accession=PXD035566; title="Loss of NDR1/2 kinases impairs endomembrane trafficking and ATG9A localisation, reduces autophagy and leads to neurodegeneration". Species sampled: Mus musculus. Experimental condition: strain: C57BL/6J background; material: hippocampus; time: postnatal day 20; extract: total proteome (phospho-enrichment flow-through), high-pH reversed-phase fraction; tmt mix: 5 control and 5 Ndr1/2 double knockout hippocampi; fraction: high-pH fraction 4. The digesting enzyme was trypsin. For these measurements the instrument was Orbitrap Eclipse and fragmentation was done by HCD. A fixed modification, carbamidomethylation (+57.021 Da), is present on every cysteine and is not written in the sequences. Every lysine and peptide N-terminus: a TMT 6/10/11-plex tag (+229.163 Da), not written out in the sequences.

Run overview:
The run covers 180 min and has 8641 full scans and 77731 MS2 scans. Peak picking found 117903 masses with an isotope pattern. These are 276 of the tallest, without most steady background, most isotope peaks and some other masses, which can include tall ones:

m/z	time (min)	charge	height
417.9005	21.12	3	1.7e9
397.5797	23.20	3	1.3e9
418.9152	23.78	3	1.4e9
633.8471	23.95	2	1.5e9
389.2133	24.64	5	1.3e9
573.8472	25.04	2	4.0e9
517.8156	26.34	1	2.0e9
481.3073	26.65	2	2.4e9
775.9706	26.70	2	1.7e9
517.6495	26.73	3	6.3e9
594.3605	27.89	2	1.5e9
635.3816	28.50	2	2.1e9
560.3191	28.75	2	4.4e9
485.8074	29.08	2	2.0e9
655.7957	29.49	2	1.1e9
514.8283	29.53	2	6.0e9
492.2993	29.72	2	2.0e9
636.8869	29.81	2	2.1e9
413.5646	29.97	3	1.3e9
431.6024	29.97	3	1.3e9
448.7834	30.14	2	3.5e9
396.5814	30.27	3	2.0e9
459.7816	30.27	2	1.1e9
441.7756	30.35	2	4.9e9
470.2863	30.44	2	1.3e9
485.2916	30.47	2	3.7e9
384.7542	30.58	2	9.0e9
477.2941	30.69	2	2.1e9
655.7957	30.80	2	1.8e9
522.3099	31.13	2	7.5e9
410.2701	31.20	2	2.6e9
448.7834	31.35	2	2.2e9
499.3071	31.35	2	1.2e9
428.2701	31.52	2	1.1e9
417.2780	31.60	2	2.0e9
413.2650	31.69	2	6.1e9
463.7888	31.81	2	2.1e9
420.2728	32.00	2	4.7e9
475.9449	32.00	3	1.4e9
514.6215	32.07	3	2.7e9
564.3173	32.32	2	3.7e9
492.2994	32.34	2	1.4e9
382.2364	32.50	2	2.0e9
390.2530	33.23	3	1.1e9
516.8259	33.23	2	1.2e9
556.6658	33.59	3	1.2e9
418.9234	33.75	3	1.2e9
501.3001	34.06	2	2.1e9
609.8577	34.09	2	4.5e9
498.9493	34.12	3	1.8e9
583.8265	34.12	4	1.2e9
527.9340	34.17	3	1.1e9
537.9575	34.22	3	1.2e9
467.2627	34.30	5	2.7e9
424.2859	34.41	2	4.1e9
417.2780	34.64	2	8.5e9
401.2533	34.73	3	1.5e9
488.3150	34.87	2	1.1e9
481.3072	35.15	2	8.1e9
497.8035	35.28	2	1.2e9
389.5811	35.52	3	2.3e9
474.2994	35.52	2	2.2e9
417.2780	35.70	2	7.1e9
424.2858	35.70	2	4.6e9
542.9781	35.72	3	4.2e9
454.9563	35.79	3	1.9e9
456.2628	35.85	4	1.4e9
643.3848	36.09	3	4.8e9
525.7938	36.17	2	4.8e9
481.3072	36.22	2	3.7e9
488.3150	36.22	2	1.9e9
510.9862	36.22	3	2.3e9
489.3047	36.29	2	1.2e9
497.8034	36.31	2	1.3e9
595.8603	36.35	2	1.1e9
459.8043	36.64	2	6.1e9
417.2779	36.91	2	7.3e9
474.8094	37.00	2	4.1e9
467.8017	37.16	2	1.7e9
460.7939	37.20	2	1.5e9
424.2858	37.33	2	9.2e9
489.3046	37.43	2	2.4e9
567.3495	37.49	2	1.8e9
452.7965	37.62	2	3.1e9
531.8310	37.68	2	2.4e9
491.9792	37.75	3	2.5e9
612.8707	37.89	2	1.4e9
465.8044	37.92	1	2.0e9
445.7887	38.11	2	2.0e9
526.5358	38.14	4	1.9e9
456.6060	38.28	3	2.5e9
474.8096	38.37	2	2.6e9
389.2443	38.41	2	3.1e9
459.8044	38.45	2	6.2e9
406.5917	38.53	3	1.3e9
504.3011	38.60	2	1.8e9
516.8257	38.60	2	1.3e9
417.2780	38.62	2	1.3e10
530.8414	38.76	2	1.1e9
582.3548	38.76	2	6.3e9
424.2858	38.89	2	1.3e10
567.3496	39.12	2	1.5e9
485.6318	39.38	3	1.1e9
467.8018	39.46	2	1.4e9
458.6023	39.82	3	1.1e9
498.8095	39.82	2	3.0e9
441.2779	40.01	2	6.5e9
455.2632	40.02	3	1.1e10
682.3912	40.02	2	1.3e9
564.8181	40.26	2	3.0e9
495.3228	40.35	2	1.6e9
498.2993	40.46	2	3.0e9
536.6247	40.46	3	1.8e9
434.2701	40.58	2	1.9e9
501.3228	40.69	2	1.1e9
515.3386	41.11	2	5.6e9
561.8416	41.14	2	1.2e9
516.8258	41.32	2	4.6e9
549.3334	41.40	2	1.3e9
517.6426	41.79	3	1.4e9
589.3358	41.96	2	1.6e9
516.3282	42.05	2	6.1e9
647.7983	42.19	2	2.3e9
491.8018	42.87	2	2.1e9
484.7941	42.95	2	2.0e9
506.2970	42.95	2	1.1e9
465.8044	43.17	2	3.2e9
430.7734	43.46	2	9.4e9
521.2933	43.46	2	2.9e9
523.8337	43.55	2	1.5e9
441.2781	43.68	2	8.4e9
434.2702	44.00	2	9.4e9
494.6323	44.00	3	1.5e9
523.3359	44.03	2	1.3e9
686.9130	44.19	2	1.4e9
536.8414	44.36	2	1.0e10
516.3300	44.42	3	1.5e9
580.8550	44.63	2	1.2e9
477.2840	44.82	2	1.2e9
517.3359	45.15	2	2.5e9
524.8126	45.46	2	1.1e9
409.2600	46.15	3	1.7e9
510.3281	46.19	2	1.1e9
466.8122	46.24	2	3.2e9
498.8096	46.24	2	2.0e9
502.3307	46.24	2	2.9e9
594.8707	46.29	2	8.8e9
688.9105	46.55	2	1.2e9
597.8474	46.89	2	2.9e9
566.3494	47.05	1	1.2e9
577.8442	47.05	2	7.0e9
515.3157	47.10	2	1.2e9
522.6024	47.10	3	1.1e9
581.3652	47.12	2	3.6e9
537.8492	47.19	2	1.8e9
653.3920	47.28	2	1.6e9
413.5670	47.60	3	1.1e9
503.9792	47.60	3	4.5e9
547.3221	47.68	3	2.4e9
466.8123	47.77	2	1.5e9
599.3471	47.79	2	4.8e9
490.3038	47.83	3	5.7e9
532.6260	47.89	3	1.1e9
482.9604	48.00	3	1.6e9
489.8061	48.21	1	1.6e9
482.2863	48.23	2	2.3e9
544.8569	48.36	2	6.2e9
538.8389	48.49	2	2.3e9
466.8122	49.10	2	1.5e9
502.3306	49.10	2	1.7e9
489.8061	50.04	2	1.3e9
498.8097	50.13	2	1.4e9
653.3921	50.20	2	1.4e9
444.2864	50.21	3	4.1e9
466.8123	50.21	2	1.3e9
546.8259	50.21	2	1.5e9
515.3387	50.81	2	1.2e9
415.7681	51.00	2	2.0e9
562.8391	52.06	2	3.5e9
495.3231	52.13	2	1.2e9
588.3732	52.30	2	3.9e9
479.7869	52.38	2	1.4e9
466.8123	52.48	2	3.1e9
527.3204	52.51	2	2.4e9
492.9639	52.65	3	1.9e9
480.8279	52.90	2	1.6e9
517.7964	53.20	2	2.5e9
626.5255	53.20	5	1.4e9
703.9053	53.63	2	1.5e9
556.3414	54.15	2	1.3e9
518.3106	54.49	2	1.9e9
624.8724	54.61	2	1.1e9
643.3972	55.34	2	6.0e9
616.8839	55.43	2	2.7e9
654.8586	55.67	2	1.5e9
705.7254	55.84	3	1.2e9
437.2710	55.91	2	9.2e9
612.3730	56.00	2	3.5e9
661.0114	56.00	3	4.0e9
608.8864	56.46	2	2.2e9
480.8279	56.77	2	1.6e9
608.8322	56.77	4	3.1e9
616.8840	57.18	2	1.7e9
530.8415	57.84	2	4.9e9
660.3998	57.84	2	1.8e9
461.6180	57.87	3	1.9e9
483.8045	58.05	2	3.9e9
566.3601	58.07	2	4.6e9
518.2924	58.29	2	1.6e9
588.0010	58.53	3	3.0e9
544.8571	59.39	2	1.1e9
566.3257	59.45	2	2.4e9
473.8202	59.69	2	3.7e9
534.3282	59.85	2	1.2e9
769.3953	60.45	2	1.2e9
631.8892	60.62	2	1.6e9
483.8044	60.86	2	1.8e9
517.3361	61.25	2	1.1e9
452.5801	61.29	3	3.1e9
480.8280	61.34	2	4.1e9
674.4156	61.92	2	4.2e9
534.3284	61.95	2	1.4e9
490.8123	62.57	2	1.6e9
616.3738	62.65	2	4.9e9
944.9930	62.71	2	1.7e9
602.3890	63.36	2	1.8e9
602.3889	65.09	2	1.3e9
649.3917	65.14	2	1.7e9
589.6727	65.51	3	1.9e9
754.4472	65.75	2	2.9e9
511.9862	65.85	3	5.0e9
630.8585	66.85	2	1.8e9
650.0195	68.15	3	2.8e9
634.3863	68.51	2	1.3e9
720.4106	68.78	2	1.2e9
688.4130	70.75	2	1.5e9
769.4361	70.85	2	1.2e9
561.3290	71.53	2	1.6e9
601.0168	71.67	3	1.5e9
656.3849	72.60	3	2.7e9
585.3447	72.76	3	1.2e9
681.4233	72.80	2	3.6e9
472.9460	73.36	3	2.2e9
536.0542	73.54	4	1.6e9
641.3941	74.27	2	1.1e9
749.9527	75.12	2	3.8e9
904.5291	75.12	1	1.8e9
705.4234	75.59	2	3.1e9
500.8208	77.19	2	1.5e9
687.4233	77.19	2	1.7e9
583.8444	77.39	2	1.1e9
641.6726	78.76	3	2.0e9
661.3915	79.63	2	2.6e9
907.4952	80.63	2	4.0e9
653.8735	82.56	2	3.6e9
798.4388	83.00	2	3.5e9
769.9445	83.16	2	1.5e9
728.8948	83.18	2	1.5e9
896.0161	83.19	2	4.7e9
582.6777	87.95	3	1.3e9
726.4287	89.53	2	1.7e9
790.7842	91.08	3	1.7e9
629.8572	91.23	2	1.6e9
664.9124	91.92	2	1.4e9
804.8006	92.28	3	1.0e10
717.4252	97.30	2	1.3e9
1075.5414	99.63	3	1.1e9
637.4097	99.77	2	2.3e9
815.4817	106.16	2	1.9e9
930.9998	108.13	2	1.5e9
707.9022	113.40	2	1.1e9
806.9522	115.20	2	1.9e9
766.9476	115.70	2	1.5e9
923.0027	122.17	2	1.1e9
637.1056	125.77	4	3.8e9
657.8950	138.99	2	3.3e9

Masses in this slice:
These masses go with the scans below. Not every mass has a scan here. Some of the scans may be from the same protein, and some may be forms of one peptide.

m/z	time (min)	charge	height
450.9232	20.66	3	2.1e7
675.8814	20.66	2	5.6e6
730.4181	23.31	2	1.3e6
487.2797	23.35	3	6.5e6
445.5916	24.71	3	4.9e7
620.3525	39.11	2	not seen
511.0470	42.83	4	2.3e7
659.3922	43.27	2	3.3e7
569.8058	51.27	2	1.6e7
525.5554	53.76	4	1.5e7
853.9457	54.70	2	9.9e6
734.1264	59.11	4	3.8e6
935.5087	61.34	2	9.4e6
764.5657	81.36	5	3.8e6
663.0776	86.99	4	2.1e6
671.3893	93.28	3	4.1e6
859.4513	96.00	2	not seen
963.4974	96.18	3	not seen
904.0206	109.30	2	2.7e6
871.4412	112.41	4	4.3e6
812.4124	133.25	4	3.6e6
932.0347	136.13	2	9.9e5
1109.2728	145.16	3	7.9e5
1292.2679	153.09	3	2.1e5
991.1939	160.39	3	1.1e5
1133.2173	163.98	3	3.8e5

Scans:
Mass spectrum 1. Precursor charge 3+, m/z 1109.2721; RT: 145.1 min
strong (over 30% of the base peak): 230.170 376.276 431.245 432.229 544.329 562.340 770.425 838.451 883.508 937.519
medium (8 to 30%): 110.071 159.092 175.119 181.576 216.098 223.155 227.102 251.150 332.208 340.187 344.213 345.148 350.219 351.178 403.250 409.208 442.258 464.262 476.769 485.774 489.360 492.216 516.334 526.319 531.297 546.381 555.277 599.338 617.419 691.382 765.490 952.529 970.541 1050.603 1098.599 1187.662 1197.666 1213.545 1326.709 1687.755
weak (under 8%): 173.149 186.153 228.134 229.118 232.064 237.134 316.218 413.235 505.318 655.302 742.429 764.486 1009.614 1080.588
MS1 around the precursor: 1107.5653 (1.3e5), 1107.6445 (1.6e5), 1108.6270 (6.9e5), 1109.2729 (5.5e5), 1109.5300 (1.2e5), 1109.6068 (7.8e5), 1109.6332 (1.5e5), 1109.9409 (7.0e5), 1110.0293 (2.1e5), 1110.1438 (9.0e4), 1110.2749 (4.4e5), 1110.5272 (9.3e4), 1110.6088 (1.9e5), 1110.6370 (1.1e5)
Possible peptides:
- NSLPELSQVEANSTLLNVHIVFEGEK 99%
Annotation: 110.071 immonium H, 216.098 SQ internal, 223.155 HI-CO internal, 227.102 PE internal, 228.134 QV internal, 229.118 VE internal, 230.170 whole tag, 237.134 VH internal, 251.150 HI internal, 316.218 a1, 340.187 LPE internal, 344.213 b1, 350.219 VHI internal, 351.178 NVH internal, 376.276 y1, 403.250 a2, 413.235 b2-H2O, 431.245 b2, 464.262 LNVH internal, 505.318 y2, 516.334 a3, 526.319 b3-H2O, 544.329 b3, 555.277 PELSQ internal, 562.340 y3, 691.382 y4, 742.429 a5, 770.425 b5, 838.451 y5, 883.508 b6, 937.519 y6, 952.529 b7-H2O, 970.541 b7, 1050.603 y7, 1080.588 b8-H2O, 1098.599 b8, 1187.662 y8, 1197.666 b9, 1326.709 b10

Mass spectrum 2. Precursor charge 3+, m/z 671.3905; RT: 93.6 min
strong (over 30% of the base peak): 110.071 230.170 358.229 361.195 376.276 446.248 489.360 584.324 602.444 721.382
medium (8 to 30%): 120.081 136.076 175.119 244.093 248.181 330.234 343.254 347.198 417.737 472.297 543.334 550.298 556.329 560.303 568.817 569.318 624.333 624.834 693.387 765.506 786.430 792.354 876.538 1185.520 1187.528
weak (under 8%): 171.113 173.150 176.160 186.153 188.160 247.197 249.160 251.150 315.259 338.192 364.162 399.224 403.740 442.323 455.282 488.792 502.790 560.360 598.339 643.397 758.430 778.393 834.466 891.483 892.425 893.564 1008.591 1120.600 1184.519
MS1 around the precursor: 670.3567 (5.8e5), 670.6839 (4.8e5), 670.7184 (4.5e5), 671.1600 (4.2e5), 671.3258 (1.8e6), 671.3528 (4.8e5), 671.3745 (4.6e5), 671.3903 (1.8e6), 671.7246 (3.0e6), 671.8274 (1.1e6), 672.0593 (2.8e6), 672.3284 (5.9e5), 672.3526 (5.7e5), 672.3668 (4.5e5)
Possible peptides:
- QPEHLGLDQYIIK 99%
Annotation: 110.071 immonium H, 136.076 immonium Y, 171.113 LG internal, 230.170 whole tag, 244.093 DQ internal, 251.150 HL internal, 330.234 a1, 358.229 b1, 361.195 b4^2+, 364.162 PEH internal, 376.276 y1, 399.224 LGLD internal, 417.737 b5^2+, 446.248 b6^2+, 455.282 b2, 489.360 y2, 502.790 b7^2+, 556.329 a3, 560.303 b8^2+, 584.324 b3, 602.444 y3, 624.333 b9^2+, 624.834 b9^2+ M+1, 693.387 a4, 721.382 b4, 765.506 y4, 834.466 b5, 876.538 y5-NH3, 891.483 b6, 893.564 y5, 1008.591 y6

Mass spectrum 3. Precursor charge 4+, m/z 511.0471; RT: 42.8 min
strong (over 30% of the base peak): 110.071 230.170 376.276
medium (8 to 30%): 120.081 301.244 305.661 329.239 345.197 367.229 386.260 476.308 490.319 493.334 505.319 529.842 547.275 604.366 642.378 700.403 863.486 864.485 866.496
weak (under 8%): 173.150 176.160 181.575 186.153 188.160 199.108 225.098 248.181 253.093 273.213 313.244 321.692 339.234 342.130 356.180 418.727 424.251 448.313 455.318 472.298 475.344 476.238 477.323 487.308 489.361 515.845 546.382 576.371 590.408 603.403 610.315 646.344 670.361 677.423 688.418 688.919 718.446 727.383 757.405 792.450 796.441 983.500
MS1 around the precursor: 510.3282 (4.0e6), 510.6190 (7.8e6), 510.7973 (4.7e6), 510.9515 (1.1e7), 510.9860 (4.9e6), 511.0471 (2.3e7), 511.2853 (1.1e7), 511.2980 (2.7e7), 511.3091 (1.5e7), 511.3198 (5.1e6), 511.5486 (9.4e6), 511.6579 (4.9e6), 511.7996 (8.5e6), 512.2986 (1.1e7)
Possible peptides:
- VFQPKPEDHEK 99%
Annotation: 110.071 immonium H, 120.081 immonium F, 225.098 DH-CO internal, 230.170 whole tag, 253.093 DH internal, 301.244 a1, 321.692 y3^2+, 329.239 b1, 342.130 PED internal, 376.276 y1, 448.313 a2, 455.318 PK internal, 476.308 b2, 487.308 y2-H2O, 505.319 y2, 529.842 b5^2+, 576.371 a3, 604.366 b3, 642.378 y3, 700.403 b8^2+, 757.405 y4, 796.441 PKPED internal, 983.500 y6

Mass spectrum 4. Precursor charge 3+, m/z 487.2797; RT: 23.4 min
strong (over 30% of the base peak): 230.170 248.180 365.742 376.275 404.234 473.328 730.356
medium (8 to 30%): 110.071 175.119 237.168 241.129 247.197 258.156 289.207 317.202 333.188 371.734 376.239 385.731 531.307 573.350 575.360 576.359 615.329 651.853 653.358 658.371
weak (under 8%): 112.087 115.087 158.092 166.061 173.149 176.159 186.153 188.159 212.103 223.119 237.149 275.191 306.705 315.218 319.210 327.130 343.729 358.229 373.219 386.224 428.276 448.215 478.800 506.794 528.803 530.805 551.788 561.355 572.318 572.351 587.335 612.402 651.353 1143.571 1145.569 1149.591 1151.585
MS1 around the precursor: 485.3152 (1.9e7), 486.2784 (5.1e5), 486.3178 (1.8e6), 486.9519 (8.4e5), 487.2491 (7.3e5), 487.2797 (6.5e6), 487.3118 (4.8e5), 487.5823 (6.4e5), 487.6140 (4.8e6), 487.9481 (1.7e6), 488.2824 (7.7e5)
Possible peptides:
- SSPNDTRPK 99%
Annotation: 112.087 immonium R-NH3, 212.103 PN internal, 230.170 whole tag, 237.168 y2^2+, 258.156 TR internal, 289.207 a1, 306.705 y3-NH3^2+, 315.218 y3^2+, 317.202 b1, 327.130 PND internal, 365.742 y4^2+, 376.239 a2, 376.275 y1, 386.224 b2-H2O, 404.234 b2, 473.328 y2, 528.803 y7^2+, 572.318 y8^2+, 587.335 a4, 612.402 y3-NH3, 615.329 b4, 730.356 b5

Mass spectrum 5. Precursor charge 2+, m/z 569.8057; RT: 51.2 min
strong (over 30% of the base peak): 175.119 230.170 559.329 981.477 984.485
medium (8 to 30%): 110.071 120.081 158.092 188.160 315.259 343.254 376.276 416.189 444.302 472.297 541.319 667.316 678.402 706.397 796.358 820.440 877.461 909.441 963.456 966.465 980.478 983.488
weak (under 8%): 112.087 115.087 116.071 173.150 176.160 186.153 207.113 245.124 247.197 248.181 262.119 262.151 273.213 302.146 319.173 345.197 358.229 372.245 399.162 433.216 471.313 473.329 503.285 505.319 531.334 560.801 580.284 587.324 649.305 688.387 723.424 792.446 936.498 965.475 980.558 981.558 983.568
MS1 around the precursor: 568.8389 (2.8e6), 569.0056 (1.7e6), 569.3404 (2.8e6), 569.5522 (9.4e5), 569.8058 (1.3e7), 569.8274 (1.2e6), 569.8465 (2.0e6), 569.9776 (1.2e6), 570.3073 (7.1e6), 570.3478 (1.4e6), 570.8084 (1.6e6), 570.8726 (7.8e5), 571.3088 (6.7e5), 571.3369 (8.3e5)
Possible peptides:
- LESFNGSR 99%
Annotation: 112.087 immonium R-NH3, 120.081 immonium F, 158.092 y1-NH3, 175.119 y1, 230.170 whole tag, 245.124 y2-NH3, 262.119 FN internal, 262.151 y2, 302.146 y3-NH3, 315.259 a1, 319.173 y3, 343.254 b1, 416.189 y4-NH3, 433.216 y4, 444.302 a2, 472.297 b2, 531.334 a3, 541.319 b3-H2O, 559.329 b3, 560.801 p-H2O^2+, 580.284 y5, 649.305 y6-H2O, 667.316 y6, 678.402 a4, 688.387 b4-H2O, 706.397 b4, 792.446 a5, 796.358 y7, 820.440 b5, 877.461 b6

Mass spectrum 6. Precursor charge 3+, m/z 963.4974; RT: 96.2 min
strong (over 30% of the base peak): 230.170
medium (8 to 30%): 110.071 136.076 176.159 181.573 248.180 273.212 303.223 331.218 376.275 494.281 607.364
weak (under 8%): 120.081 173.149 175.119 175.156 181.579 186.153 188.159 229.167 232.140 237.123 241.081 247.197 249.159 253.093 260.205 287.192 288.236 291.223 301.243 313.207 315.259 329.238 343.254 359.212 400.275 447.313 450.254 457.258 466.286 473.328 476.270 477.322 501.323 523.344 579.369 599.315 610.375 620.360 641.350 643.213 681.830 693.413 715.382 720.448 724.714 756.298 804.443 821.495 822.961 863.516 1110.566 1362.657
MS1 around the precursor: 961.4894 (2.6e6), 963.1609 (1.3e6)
Possible peptides:
- TYILTCEHDVLRDDGIM[+15.9949]YAK with an M+1 precursor 99%
Annotation: 110.071 immonium H, 136.076 immonium Y, 230.170 whole tag, 303.223 a1, 331.218 b1, 376.275 y1, 447.313 y2, 466.286 a2, 476.270 b2-H2O, 494.281 b2, 579.369 a3, 607.364 b3, 610.375 y3, 681.830 b9^2+, 693.413 y4-CH4SO, 720.448 b4, 821.495 b5, 863.516 y6-CH4SO, 1110.566 b7, 1362.657 b9

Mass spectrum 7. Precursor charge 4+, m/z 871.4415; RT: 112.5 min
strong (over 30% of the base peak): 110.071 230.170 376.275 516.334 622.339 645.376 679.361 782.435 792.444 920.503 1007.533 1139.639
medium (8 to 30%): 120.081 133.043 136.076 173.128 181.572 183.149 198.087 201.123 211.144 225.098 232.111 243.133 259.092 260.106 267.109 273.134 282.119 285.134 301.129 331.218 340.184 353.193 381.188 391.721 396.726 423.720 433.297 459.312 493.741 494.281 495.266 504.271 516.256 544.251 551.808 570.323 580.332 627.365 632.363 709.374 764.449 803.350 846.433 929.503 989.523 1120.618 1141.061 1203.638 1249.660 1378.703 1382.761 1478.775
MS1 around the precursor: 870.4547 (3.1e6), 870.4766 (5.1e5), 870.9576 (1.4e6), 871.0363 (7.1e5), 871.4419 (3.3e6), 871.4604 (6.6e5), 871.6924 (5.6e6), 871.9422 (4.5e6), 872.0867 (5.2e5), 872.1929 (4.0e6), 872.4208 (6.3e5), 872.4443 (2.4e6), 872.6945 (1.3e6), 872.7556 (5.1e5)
Possible peptides:
- TYQGLQSLEEVCVYHSGVPIFHEGM[+15.9949]K 99%
Annotation: 110.071 immonium H, 120.081 immonium F, 133.043 immonium C(cam), 136.076 immonium Y, 173.128 SL-CO internal, 183.149 PI-CO internal, 201.123 SL internal, 211.144 PI internal, 225.098 HS internal, 230.170 whole tag, 232.111 VC-CO internal, 243.133 LE internal, 259.092 EE internal, 260.106 VC internal, 267.109 HE internal, 273.134 YH-CO internal, 282.119 HSG internal, 285.134 FH internal, 301.129 YH internal, 331.218 b1, 376.275 y1, 381.188 HSGV internal, 391.721 y5-CH4SO^2+, 423.720 y5^2+, 459.312 y2-CH4SO, 494.281 b2, 516.334 y3-CH4SO, 580.332 y3, 622.339 b3, 645.376 y4-CH4SO, 679.361 b4, 709.374 y4, 764.449 a5, 782.435 y5-CH4SO, 792.444 b5, 846.433 y5, 920.503 b6, 929.503 y6-CH4SO, 989.523 b7-H2O, 1007.533 b7, 1120.618 b8, 1139.639 y8-CH4SO, 1203.638 y8, 1249.660 b9, 1378.703 b10, 1382.761 y11-CH4SO

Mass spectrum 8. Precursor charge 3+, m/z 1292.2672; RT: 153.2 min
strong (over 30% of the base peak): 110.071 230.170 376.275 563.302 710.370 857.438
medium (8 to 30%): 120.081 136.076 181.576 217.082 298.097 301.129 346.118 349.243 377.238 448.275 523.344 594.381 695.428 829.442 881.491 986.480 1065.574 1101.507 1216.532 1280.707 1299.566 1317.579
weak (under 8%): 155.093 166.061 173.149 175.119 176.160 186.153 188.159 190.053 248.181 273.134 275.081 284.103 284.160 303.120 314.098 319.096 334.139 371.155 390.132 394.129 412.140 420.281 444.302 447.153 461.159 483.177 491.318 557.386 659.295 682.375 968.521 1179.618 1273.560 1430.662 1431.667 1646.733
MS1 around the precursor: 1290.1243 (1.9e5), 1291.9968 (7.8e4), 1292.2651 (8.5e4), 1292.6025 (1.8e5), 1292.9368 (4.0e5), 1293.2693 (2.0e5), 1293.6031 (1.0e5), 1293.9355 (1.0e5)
Possible peptides:
- FADFFEDDTISEYIYHCNAQNPSGETAFK 99%
Annotation: 110.071 immonium H, 120.081 immonium F, 136.076 immonium Y, 217.082 DT internal, 230.170 whole tag, 273.134 YH-CO internal, 275.081 CN internal, 298.097 HC internal, 301.129 YH internal, 334.139 ADF internal, 346.118 CNA internal, 349.243 a1, 371.155 PSGE internal, 376.275 y1, 377.238 b1, 412.140 HCN internal, 420.281 a2, 448.275 b2, 461.159 YHC internal, 483.177 HCNA internal, 523.344 y2, 563.302 b3, 594.381 y3, 682.375 a4, 695.428 y4, 710.370 b4, 829.442 a5, 857.438 b5, 881.491 y6, 968.521 y7, 986.480 b6, 1065.574 y8, 1101.507 b7, 1179.618 y9, 1216.532 b8, 1299.566 b9-H2O, 1317.579 b9, 1430.662 b10, 1431.667 b10 M+1, 1646.733 b12

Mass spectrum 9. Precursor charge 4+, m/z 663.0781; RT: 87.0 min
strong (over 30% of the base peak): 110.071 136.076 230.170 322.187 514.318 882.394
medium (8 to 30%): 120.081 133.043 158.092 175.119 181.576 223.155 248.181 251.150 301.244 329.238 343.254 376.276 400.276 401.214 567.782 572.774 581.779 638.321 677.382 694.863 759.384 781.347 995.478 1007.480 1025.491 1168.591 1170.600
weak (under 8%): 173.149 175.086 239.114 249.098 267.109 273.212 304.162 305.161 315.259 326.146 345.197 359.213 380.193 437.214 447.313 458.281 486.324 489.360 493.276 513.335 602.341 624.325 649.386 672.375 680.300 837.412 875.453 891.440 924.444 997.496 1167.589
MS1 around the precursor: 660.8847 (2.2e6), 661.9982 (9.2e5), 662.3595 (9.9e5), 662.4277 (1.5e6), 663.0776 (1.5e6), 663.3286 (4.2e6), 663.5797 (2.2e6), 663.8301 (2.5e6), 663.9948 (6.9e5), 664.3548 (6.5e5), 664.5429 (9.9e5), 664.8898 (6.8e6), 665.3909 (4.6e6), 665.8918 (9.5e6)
Possible peptides:
- VANYCSTHLLEHITTNEDFR 99%
Annotation: 110.071 immonium H, 120.081 immonium F, 133.043 immonium C(cam), 136.076 immonium Y, 158.092 y1-NH3, 175.119 y1, 223.155 HL-CO internal, 230.170 whole tag, 239.114 TH internal, 249.098 EH-H2O internal, 251.150 HL internal, 267.109 EH internal, 301.244 a1, 305.161 y2-NH3, 322.187 y2, 326.146 STH internal, 329.238 b1, 380.193 LEH internal, 400.276 b2, 437.214 y3, 486.324 a3, 493.276 HLLE internal, 514.318 b3, 572.774 b8-H2O^2+, 581.779 b8^2+, 638.321 b9^2+, 649.386 a4, 677.382 b4, 680.300 y5, 694.863 b10^2+, 759.384 b11^2+, 781.347 y6, 837.412 b5, 875.453 b13-H2O^2+, 882.394 y7, 924.444 b6, 995.478 y8, 997.496 a7, 1007.480 b7-H2O, 1025.491 b7

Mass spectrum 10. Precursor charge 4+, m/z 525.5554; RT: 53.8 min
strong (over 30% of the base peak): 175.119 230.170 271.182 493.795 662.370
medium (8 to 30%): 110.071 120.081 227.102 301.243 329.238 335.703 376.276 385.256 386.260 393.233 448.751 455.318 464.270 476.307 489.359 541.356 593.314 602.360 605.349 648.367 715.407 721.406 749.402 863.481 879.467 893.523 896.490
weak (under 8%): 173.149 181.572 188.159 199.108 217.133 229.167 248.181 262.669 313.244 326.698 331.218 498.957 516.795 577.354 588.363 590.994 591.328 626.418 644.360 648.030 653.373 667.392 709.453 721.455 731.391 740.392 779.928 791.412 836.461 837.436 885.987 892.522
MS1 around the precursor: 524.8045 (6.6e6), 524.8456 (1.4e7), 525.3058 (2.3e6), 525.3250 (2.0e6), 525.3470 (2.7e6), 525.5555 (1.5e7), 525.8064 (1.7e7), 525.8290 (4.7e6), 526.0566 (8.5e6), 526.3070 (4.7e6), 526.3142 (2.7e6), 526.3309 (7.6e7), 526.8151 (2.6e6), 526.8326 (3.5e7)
Possible peptides:
- VFEGSPKPEEPLRR 99%
Annotation: 120.081 immonium F, 175.119 y1, 199.108 PE-CO internal, 227.102 PE internal, 230.170 whole tag, 262.669 y4-NH3^2+, 271.182 y4^2+, 301.243 a1, 326.698 y5-H2O^2+, 329.238 b1, 331.218 y2, 335.703 y5^2+, 448.751 y7^2+, 455.318 PK internal, 476.307 b2, 498.957 y11^3+, 541.356 y4, 577.354 a3, 590.994 y13^3+, 591.328 y13^3+ M+1, 602.360 b7^2+, 605.349 b3, 644.360 b4-H2O, 653.373 y5-NH3, 662.370 b4, 667.392 y9-NH3^2+, 715.407 b9^2+, 721.406 a5, 731.391 b5-H2O, 749.402 b5, 779.928 b10^2+, 879.467 y7-NH3, 885.987 y13^2+, 896.490 y7

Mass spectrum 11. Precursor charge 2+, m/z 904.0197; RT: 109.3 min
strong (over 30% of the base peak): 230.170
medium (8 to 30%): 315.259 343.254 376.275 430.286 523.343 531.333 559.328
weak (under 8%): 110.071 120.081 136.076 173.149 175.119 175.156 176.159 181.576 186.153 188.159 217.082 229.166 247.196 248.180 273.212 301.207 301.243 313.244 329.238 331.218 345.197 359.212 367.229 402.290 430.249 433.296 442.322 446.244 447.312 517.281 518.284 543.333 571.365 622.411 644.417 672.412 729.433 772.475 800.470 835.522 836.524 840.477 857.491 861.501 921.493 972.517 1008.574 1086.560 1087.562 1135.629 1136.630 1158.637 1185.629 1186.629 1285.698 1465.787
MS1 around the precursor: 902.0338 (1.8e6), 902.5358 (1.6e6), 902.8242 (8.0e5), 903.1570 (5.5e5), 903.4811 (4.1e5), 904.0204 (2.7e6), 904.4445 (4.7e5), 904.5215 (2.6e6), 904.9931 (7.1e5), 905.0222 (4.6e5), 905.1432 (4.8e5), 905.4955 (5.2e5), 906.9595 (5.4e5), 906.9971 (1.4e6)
Possible peptides:
- ISELGAGN[+0.9840]GGVVFK 99%
Annotation: 120.081 immonium F, 230.170 whole tag, 315.259 a1, 343.254 b1, 376.275 y1, 402.290 a2, 430.286 b2, 523.343 y2, 531.333 a3, 559.328 b3, 622.411 y3, 644.417 a4, 672.412 b4, 729.433 b5, 772.475 a6, 800.470 b6, 835.522 y6, 836.524 y6 M+1, 857.491 b7, 972.517 b8, 1086.560 b10, 1135.629 y10, 1136.630 y10 M+1, 1185.629 b11

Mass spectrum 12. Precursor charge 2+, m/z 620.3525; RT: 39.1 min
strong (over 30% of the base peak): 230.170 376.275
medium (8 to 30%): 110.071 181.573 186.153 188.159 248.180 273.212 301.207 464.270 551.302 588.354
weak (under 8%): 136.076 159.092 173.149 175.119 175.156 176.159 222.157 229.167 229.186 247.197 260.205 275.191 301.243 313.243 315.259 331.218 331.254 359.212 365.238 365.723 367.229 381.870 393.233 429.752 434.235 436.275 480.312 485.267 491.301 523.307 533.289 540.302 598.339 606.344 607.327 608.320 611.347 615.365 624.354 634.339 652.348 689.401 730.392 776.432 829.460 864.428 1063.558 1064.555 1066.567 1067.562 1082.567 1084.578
Possible peptides:
- AYSTPDK 99%
Annotation: 136.076 immonium Y, 230.170 whole tag, 273.212 a1, 301.207 b1, 376.275 y1, 436.275 a2, 464.270 b2, 491.301 y2, 523.307 a3, 533.289 b3-H2O, 551.302 b3, 588.354 y3, 611.347 p-H2O^2+, 624.354 a4, 634.339 b4-H2O, 652.348 b4, 689.401 y4, 776.432 y5, 864.428 b6

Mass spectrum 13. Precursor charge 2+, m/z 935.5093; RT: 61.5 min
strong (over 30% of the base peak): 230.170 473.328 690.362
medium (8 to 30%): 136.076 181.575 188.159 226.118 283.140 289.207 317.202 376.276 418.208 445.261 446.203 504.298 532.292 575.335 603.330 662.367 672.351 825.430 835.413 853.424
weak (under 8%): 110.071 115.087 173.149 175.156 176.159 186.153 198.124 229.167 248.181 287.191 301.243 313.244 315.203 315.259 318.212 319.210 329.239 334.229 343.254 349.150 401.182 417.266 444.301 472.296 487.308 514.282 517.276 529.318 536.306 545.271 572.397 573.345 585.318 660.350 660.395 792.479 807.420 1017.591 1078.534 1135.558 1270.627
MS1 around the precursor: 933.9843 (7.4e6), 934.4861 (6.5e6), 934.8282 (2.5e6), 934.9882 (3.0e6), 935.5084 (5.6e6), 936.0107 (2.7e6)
Possible peptides:
- SQSASYPQGYVPK 99%
Annotation: 136.076 immonium Y, 198.124 PQ-CO internal, 226.118 PQ internal, 230.170 whole tag, 283.140 PQG internal, 289.207 a1, 317.202 b1, 349.150 QGY internal, 376.276 y1, 417.266 a2, 445.261 b2, 446.203 YPQG internal, 473.328 y2, 504.298 a3, 514.282 b3-H2O, 532.292 b3, 545.271 PQGYV internal, 572.397 y3, 575.335 a4, 585.318 b4-H2O, 603.330 b4, 662.367 a5, 672.351 b5-H2O, 690.362 b5, 792.479 y5, 825.430 a6, 835.413 b6-H2O, 853.424 b6, 1017.591 y7, 1078.534 b8, 1135.558 b9

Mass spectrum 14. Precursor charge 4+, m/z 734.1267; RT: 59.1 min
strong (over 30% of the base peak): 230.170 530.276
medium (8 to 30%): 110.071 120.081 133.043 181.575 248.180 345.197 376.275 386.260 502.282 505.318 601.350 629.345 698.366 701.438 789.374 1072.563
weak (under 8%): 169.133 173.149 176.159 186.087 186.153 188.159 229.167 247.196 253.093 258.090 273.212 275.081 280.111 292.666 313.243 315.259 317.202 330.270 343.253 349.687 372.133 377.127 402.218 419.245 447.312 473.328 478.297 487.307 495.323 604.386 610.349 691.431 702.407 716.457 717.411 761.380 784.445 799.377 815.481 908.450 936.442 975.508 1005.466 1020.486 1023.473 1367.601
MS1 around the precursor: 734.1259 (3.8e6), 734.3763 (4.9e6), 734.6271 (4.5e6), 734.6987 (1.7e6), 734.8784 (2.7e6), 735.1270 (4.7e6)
Possible peptides:
- N[+0.9840]GQVCFSTQDHKPCNPVEK 99%
Annotation: 110.071 immonium H, 120.081 immonium F, 133.043 immonium C(cam), 186.087 GQ internal, 230.170 whole tag, 253.093 DH internal, 258.090 PC internal, 275.081 CN internal, 317.202 a1, 345.197 b1, 372.133 PCN internal, 376.275 y1, 402.218 b2, 487.307 y2-H2O, 495.323 HK internal, 502.282 a3, 505.318 y2, 530.276 b3, 601.350 a4, 604.386 y3, 610.349 DHK internal, 629.345 b4, 701.438 y4, 761.380 a5, 789.374 b5, 815.481 y5, 908.450 a6, 936.442 b6, 975.508 y6, 1005.466 b7-H2O, 1023.473 b7, 1072.563 y7, 1367.601 b10

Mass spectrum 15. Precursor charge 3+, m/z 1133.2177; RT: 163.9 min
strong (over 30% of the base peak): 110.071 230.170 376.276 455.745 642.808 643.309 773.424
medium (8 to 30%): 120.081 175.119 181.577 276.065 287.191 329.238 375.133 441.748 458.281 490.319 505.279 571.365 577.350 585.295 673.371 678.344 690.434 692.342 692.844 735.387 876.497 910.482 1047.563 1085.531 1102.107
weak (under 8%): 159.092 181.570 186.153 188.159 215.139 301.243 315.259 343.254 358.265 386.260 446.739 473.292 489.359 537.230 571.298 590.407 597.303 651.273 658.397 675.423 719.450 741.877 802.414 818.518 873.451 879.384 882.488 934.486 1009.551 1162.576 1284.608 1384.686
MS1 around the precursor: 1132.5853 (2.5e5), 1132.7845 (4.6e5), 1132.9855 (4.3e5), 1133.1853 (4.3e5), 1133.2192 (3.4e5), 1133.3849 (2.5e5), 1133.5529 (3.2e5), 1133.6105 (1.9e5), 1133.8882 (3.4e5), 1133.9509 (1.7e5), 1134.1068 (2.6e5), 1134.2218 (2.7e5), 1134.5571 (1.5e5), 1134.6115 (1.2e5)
Possible peptides:
- VELSDHVCDVVFALFDCDGNGELSNK 99%
Annotation: 110.071 immonium H, 120.081 immonium F, 230.170 whole tag, 276.065 CD internal, 301.243 a1, 329.238 b1, 358.265 y1-H2O, 375.133 VCD internal, 376.276 y1, 446.739 b6-H2O^2+, 455.745 b6^2+, 458.281 b2, 473.292 y2-NH3, 490.319 y2, 505.279 b7^2+, 571.365 b3, 577.350 y3, 585.295 b8^2+, 642.808 b9^2+, 643.309 b9^2+ M+1, 658.397 b4, 690.434 y4, 692.342 b10^2+, 692.844 b10^2+ M+1, 741.877 b11^2+, 773.424 b5, 876.497 y6, 882.488 a6, 910.482 b6, 1009.551 b7, 1047.563 y8, 1284.608 b9

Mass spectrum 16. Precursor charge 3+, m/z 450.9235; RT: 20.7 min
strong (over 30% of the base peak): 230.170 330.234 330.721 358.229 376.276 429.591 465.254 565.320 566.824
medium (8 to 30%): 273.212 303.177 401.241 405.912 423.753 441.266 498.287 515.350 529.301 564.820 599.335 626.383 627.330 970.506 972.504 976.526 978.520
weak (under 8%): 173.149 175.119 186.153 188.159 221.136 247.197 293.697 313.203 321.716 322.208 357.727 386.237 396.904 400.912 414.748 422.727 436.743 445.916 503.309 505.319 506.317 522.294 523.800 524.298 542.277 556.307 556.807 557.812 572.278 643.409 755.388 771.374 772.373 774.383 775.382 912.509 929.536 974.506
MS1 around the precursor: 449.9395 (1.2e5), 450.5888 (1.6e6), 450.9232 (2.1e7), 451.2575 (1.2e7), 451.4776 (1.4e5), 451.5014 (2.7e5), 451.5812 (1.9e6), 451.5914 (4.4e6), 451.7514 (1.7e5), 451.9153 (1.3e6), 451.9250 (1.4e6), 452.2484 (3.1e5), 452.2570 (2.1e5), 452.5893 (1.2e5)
Possible peptides:
- QM[+15.9949]GEQRK 99%
Annotation: 230.170 whole tag, 322.208 y3-NH3^2+, 330.234 a1, 330.721 y3^2+, 358.229 b1, 376.276 y1, 386.237 y4-H2O^2+, 414.748 y5-H2O^2+, 423.753 y5^2+, 429.591 p-CH4SO^3+, 441.266 b2-CH4SO, 498.287 b3-CH4SO, 515.350 y2-NH3, 627.330 b4-CH4SO, 643.409 y3-NH3, 755.388 b5-CH4SO, 929.536 y6-CH4SO, 976.526 y6-NH3

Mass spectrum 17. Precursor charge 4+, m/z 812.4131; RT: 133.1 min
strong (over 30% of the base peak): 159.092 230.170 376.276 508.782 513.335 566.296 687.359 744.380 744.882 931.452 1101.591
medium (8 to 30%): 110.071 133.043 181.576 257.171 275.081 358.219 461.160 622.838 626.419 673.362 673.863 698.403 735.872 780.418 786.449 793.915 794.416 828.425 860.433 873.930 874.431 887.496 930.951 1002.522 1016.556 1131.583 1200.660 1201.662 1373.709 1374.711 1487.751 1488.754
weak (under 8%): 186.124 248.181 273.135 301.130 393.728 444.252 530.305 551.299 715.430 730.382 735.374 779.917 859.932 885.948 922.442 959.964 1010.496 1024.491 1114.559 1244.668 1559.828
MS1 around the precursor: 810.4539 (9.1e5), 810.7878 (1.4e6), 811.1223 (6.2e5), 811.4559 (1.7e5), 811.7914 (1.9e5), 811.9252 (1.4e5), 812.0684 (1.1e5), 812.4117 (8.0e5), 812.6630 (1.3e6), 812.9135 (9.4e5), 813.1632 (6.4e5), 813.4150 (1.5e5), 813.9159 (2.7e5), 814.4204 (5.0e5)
Possible peptides:
- SRLEVSDDLENVCNWVVDTCLHK 99%
Annotation: 110.071 immonium H, 133.043 immonium C(cam), 159.092 immonium W, 230.170 whole tag, 257.171 y2^2+, 273.135 NW-CO internal, 275.081 CN internal, 301.130 NW internal, 358.219 b4^2+, 376.276 y1, 393.728 y4^2+, 444.252 y5^2+, 461.160 CNW internal, 508.782 b7^2+, 513.335 y2, 551.299 y7^2+, 566.296 b8^2+, 622.838 b9^2+, 626.419 y3, 687.359 b10^2+, 698.403 b4-NH3, 715.430 b4, 735.374 b11-H2O^2+, 735.872 b11-NH3^2+, 744.380 b11^2+, 744.882 b11^2+ M+1, 786.449 y4, 793.915 b12^2+, 794.416 b12^2+ M+1, 873.930 b13^2+, 874.431 b13^2+ M+1, 887.496 y5, 922.442 b14-NH3^2+, 930.951 b14^2+, 931.452 b14^2+ M+1, 1002.522 y6, 1016.556 b7, 1101.591 y7, 1114.559 b8-NH3, 1131.583 b8, 1200.660 y8, 1201.662 y8 M+1, 1244.668 b9, 1373.709 b10, 1374.711 b10 M+1, 1487.751 b11, 1488.754 b11 M+1

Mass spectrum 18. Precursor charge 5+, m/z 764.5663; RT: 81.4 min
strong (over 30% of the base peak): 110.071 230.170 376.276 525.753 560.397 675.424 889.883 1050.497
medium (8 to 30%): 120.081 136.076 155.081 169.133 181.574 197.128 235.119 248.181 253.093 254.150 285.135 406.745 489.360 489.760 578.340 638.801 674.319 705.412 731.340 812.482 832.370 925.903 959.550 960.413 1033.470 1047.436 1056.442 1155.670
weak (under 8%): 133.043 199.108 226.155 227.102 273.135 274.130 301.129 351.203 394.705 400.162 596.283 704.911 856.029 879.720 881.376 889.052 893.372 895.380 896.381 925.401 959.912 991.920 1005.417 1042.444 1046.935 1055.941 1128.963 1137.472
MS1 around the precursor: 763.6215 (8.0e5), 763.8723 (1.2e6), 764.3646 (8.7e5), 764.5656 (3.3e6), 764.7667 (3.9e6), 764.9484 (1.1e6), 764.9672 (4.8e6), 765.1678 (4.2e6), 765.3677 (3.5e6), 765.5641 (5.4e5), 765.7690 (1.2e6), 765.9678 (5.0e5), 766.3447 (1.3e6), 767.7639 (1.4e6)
Possible peptides:
- GCGQRFDPEANSDDACTYHPGVPVFHDALK 99%
Annotation: 110.071 immonium H, 120.081 immonium F, 133.043 immonium C(cam), 136.076 immonium Y, 155.081 PG internal, 169.133 VP-CO internal, 197.128 VP internal, 199.108 PE-CO internal, 227.102 PE internal, 230.170 whole tag, 235.119 HP internal, 253.093 HD internal, 254.150 PGV internal, 273.135 YH-CO internal, 285.135 FH internal, 301.129 YH internal, 351.203 PGVP internal, 376.276 y1, 394.705 b5^2+, 400.162 FHD internal, 406.745 y5^2+, 489.360 y2, 525.753 b7^2+, 560.397 y3, 578.340 y8^2+, 596.283 PVFHD internal, 638.801 b9^2+, 674.319 b10^2+, 675.424 y4, 704.911 y11^2+, 705.412 y11^2+ M+1, 731.340 b11^2+, 812.482 y5, 832.370 b13^2+, 881.376 b14-NH3^2+, 889.883 b14^2+, 925.401 b15^2+, 925.903 b15^2+ M+1, 959.550 y6, 1005.417 b16^2+, 1033.470 b7-NH3, 1046.935 b17-H2O^2+, 1047.436 b17-NH3^2+, 1050.497 b7, 1055.941 b17^2+, 1056.442 b17^2+ M+1, 1128.963 b18-NH3^2+, 1137.472 b18^2+, 1155.670 y8

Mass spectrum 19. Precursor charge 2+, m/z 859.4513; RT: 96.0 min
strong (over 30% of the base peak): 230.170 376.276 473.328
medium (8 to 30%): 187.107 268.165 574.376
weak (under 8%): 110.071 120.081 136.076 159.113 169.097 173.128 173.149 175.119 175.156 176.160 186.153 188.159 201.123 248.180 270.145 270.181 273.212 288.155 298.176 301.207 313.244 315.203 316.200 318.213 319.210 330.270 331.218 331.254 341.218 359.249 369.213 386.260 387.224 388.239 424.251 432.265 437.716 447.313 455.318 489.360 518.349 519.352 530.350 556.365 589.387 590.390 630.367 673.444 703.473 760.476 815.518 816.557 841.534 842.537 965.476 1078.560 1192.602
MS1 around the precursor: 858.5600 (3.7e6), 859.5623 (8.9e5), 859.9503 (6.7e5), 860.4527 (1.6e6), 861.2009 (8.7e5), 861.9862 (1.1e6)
Possible peptides: not identified

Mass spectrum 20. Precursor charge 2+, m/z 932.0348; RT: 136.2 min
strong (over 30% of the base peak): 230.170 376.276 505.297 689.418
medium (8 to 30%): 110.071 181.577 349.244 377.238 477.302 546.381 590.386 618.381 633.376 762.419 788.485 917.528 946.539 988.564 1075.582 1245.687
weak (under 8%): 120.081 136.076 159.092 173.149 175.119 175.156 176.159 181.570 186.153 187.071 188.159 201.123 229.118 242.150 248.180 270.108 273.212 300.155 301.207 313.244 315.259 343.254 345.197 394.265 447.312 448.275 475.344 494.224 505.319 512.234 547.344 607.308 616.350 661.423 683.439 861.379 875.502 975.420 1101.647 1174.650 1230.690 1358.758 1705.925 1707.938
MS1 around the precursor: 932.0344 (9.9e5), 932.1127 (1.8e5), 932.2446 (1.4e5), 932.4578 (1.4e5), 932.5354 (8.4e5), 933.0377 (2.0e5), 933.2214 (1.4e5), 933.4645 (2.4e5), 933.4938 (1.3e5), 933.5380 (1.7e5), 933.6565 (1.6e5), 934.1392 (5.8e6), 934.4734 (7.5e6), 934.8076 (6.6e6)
Possible peptides:
- FQLAVEALEQEK 99%
Annotation: 120.081 immonium F, 201.123 VE-CO internal, 229.118 VE internal, 230.170 whole tag, 242.150 QL internal, 300.155 AVE internal, 349.244 a1, 376.276 y1, 377.238 b1, 477.302 a2, 505.297 b2, 505.319 y2, 590.386 a3, 616.350 y3-NH3, 618.381 b3, 633.376 y3, 661.423 a4, 689.418 b4, 762.419 y4, 788.485 b5, 875.502 y5, 917.528 b6, 946.539 y6, 988.564 b7, 1075.582 y7, 1101.647 b8, 1174.650 y8, 1230.690 b9, 1245.687 y9, 1358.758 b10

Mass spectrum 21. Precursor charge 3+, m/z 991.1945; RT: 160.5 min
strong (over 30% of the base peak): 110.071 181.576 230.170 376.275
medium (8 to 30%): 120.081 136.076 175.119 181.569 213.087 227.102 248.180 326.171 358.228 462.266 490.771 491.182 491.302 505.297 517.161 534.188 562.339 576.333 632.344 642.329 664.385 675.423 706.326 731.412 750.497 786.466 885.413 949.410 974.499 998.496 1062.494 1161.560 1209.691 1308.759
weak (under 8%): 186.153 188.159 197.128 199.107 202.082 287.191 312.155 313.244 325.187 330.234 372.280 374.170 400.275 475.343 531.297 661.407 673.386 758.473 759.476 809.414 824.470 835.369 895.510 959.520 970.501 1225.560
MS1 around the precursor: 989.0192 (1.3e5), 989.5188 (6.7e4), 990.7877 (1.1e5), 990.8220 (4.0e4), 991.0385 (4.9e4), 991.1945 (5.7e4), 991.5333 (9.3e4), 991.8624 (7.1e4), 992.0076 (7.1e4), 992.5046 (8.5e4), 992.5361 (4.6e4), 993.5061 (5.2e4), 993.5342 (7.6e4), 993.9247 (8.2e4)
Possible peptides:
- M[+15.9949]DVDENLYPDLLVGSLSDHIVLLR 90%
Annotation: 110.071 immonium H, 136.076 immonium Y, 175.119 y1, 230.170 whole tag, 642.329 b4-CH4SO, 706.326 b4, 750.497 y6, 835.369 b5, 885.413 b6-CH4SO, 949.410 b6, 998.496 b7-CH4SO, 1062.494 b7, 1161.560 b8-CH4SO, 1209.691 y11, 1225.560 b8, 1308.759 y12

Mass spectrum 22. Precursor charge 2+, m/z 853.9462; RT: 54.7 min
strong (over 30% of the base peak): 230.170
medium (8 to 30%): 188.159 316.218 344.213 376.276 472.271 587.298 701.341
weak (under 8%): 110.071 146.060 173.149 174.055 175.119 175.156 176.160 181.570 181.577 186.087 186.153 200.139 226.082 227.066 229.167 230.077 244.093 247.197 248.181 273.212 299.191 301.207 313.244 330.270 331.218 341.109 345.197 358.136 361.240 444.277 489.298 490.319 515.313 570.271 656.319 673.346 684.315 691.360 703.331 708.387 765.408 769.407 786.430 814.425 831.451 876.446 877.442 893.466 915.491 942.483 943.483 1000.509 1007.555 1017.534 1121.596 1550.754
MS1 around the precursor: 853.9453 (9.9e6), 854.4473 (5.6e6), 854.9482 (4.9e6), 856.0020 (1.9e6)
Possible peptides: unknown

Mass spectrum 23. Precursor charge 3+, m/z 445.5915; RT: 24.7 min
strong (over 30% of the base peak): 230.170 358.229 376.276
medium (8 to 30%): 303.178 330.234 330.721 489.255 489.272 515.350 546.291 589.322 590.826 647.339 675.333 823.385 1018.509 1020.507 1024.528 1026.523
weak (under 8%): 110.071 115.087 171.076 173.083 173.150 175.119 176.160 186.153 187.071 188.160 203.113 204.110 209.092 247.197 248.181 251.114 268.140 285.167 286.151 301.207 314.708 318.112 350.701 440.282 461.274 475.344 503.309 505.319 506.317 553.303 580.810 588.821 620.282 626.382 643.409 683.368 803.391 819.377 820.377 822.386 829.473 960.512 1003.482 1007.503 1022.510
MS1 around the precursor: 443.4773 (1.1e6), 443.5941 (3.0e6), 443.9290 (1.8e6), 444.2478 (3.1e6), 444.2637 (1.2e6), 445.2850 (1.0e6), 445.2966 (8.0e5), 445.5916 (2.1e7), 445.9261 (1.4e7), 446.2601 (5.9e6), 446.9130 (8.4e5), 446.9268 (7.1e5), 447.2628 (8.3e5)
Against scan 16, the neutral mass is about 16.00 Da lighter. Recurring here: that scan's b1, y1 and y3^2+.
Possible peptides:
- QMGEQRK 99%
Annotation: 230.170 whole tag, 318.112 MGE internal, 330.234 a1, 330.721 y3^2+, 358.229 b1, 376.276 y1, 461.274 a2, 489.272 b2, 515.350 y2-NH3, 546.291 b3, 643.409 y3-NH3, 647.339 a4, 675.333 b4, 803.391 b5, 829.473 y5-NH3, 960.512 y6-NH3

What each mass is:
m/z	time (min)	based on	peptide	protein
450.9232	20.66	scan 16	QM[+15.9949]GEQRK	Pnp
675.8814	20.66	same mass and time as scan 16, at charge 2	QM[+15.9949]GEQRK	Pnp
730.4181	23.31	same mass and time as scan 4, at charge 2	SSPNDTRPK	Phf6
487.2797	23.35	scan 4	SSPNDTRPK	Phf6
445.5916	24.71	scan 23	QMGEQRK	Pnp
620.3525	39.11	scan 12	AYSTPDK	Micu1
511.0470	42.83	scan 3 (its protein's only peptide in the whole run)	VFQPKPEDHEK	Mrpl30 (rests on one peptide)
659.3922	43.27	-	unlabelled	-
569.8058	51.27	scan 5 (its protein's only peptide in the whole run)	LESFNGSR	Babam1 (rests on one peptide)
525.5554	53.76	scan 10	VFEGSPKPEEPLRR	Nceh1
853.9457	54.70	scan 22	unlabelled	-
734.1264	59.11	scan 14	N[+0.9840]GQVCFSTQDHKPCNPVEK	Ppm1b
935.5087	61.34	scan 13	SQSASYPQGYVPK	Mrpl21
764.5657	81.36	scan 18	GCGQRFDPEANSDDACTYHPGVPVFHDALK	Chordc1
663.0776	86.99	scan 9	VANYCSTHLLEHITTNEDFR	Ppm1b
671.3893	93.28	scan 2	QPEHLGLDQYIIK	Micu1
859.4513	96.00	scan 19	unlabelled	-
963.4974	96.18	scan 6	TYILTCEHDVLRDDGIM[+15.9949]YAK with an M+1 precursor	Nceh1
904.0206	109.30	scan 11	ISELGAGN[+0.9840]GGVVFK	Map2k1
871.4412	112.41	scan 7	TYQGLQSLEEVCVYHSGVPIFHEGM[+15.9949]K	Chordc1
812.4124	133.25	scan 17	SRLEVSDDLENVCNWVVDTCLHK	Ppm1b
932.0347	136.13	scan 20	FQLAVEALEQEK	Nes
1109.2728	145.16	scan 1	NSLPELSQVEANSTLLNVHIVFEGEK	Chordc1
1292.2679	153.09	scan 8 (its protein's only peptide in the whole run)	FADFFEDDTISEYIYHCNAQNPSGETAFK	Abhd4 (rests on one peptide)
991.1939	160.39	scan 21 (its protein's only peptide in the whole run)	M[+15.9949]DVDENLYPDLLVGSLSDHIVLLR	Itga3 (rests on one peptide)
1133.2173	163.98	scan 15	VELSDHVCDVVFALFDCDGNGELSNK	Micu1

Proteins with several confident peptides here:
- Scans 1, 7 and 18: 3 peptides of Cysteine and histidine-rich domain-containing protein 1 (Chordc1, Q9D1P4). These scans cover residues 9-38, 165-190 and 249-274 of its 331 residues.
- Scans 2, 12 and 15: 3 peptides of Calcium uptake protein 1, mitochondrial (Micu1, Q8VCX5). These scans cover residues 122-128, 164-176 and 408-433 of its 477 residues.
- Scans 6 and 10: 2 peptides of Neutral cholesterol ester hydrolase 1 (Nceh1, Q8BLF1). These scans cover residues 94-107 and 340-359 of its 408 residues.
- Scans 9, 14 and 17: 3 peptides of Protein phosphatase 1B (Ppm1b, P36993). These scans cover residues 67-86, 159-177 and 260-282 of its 390 residues.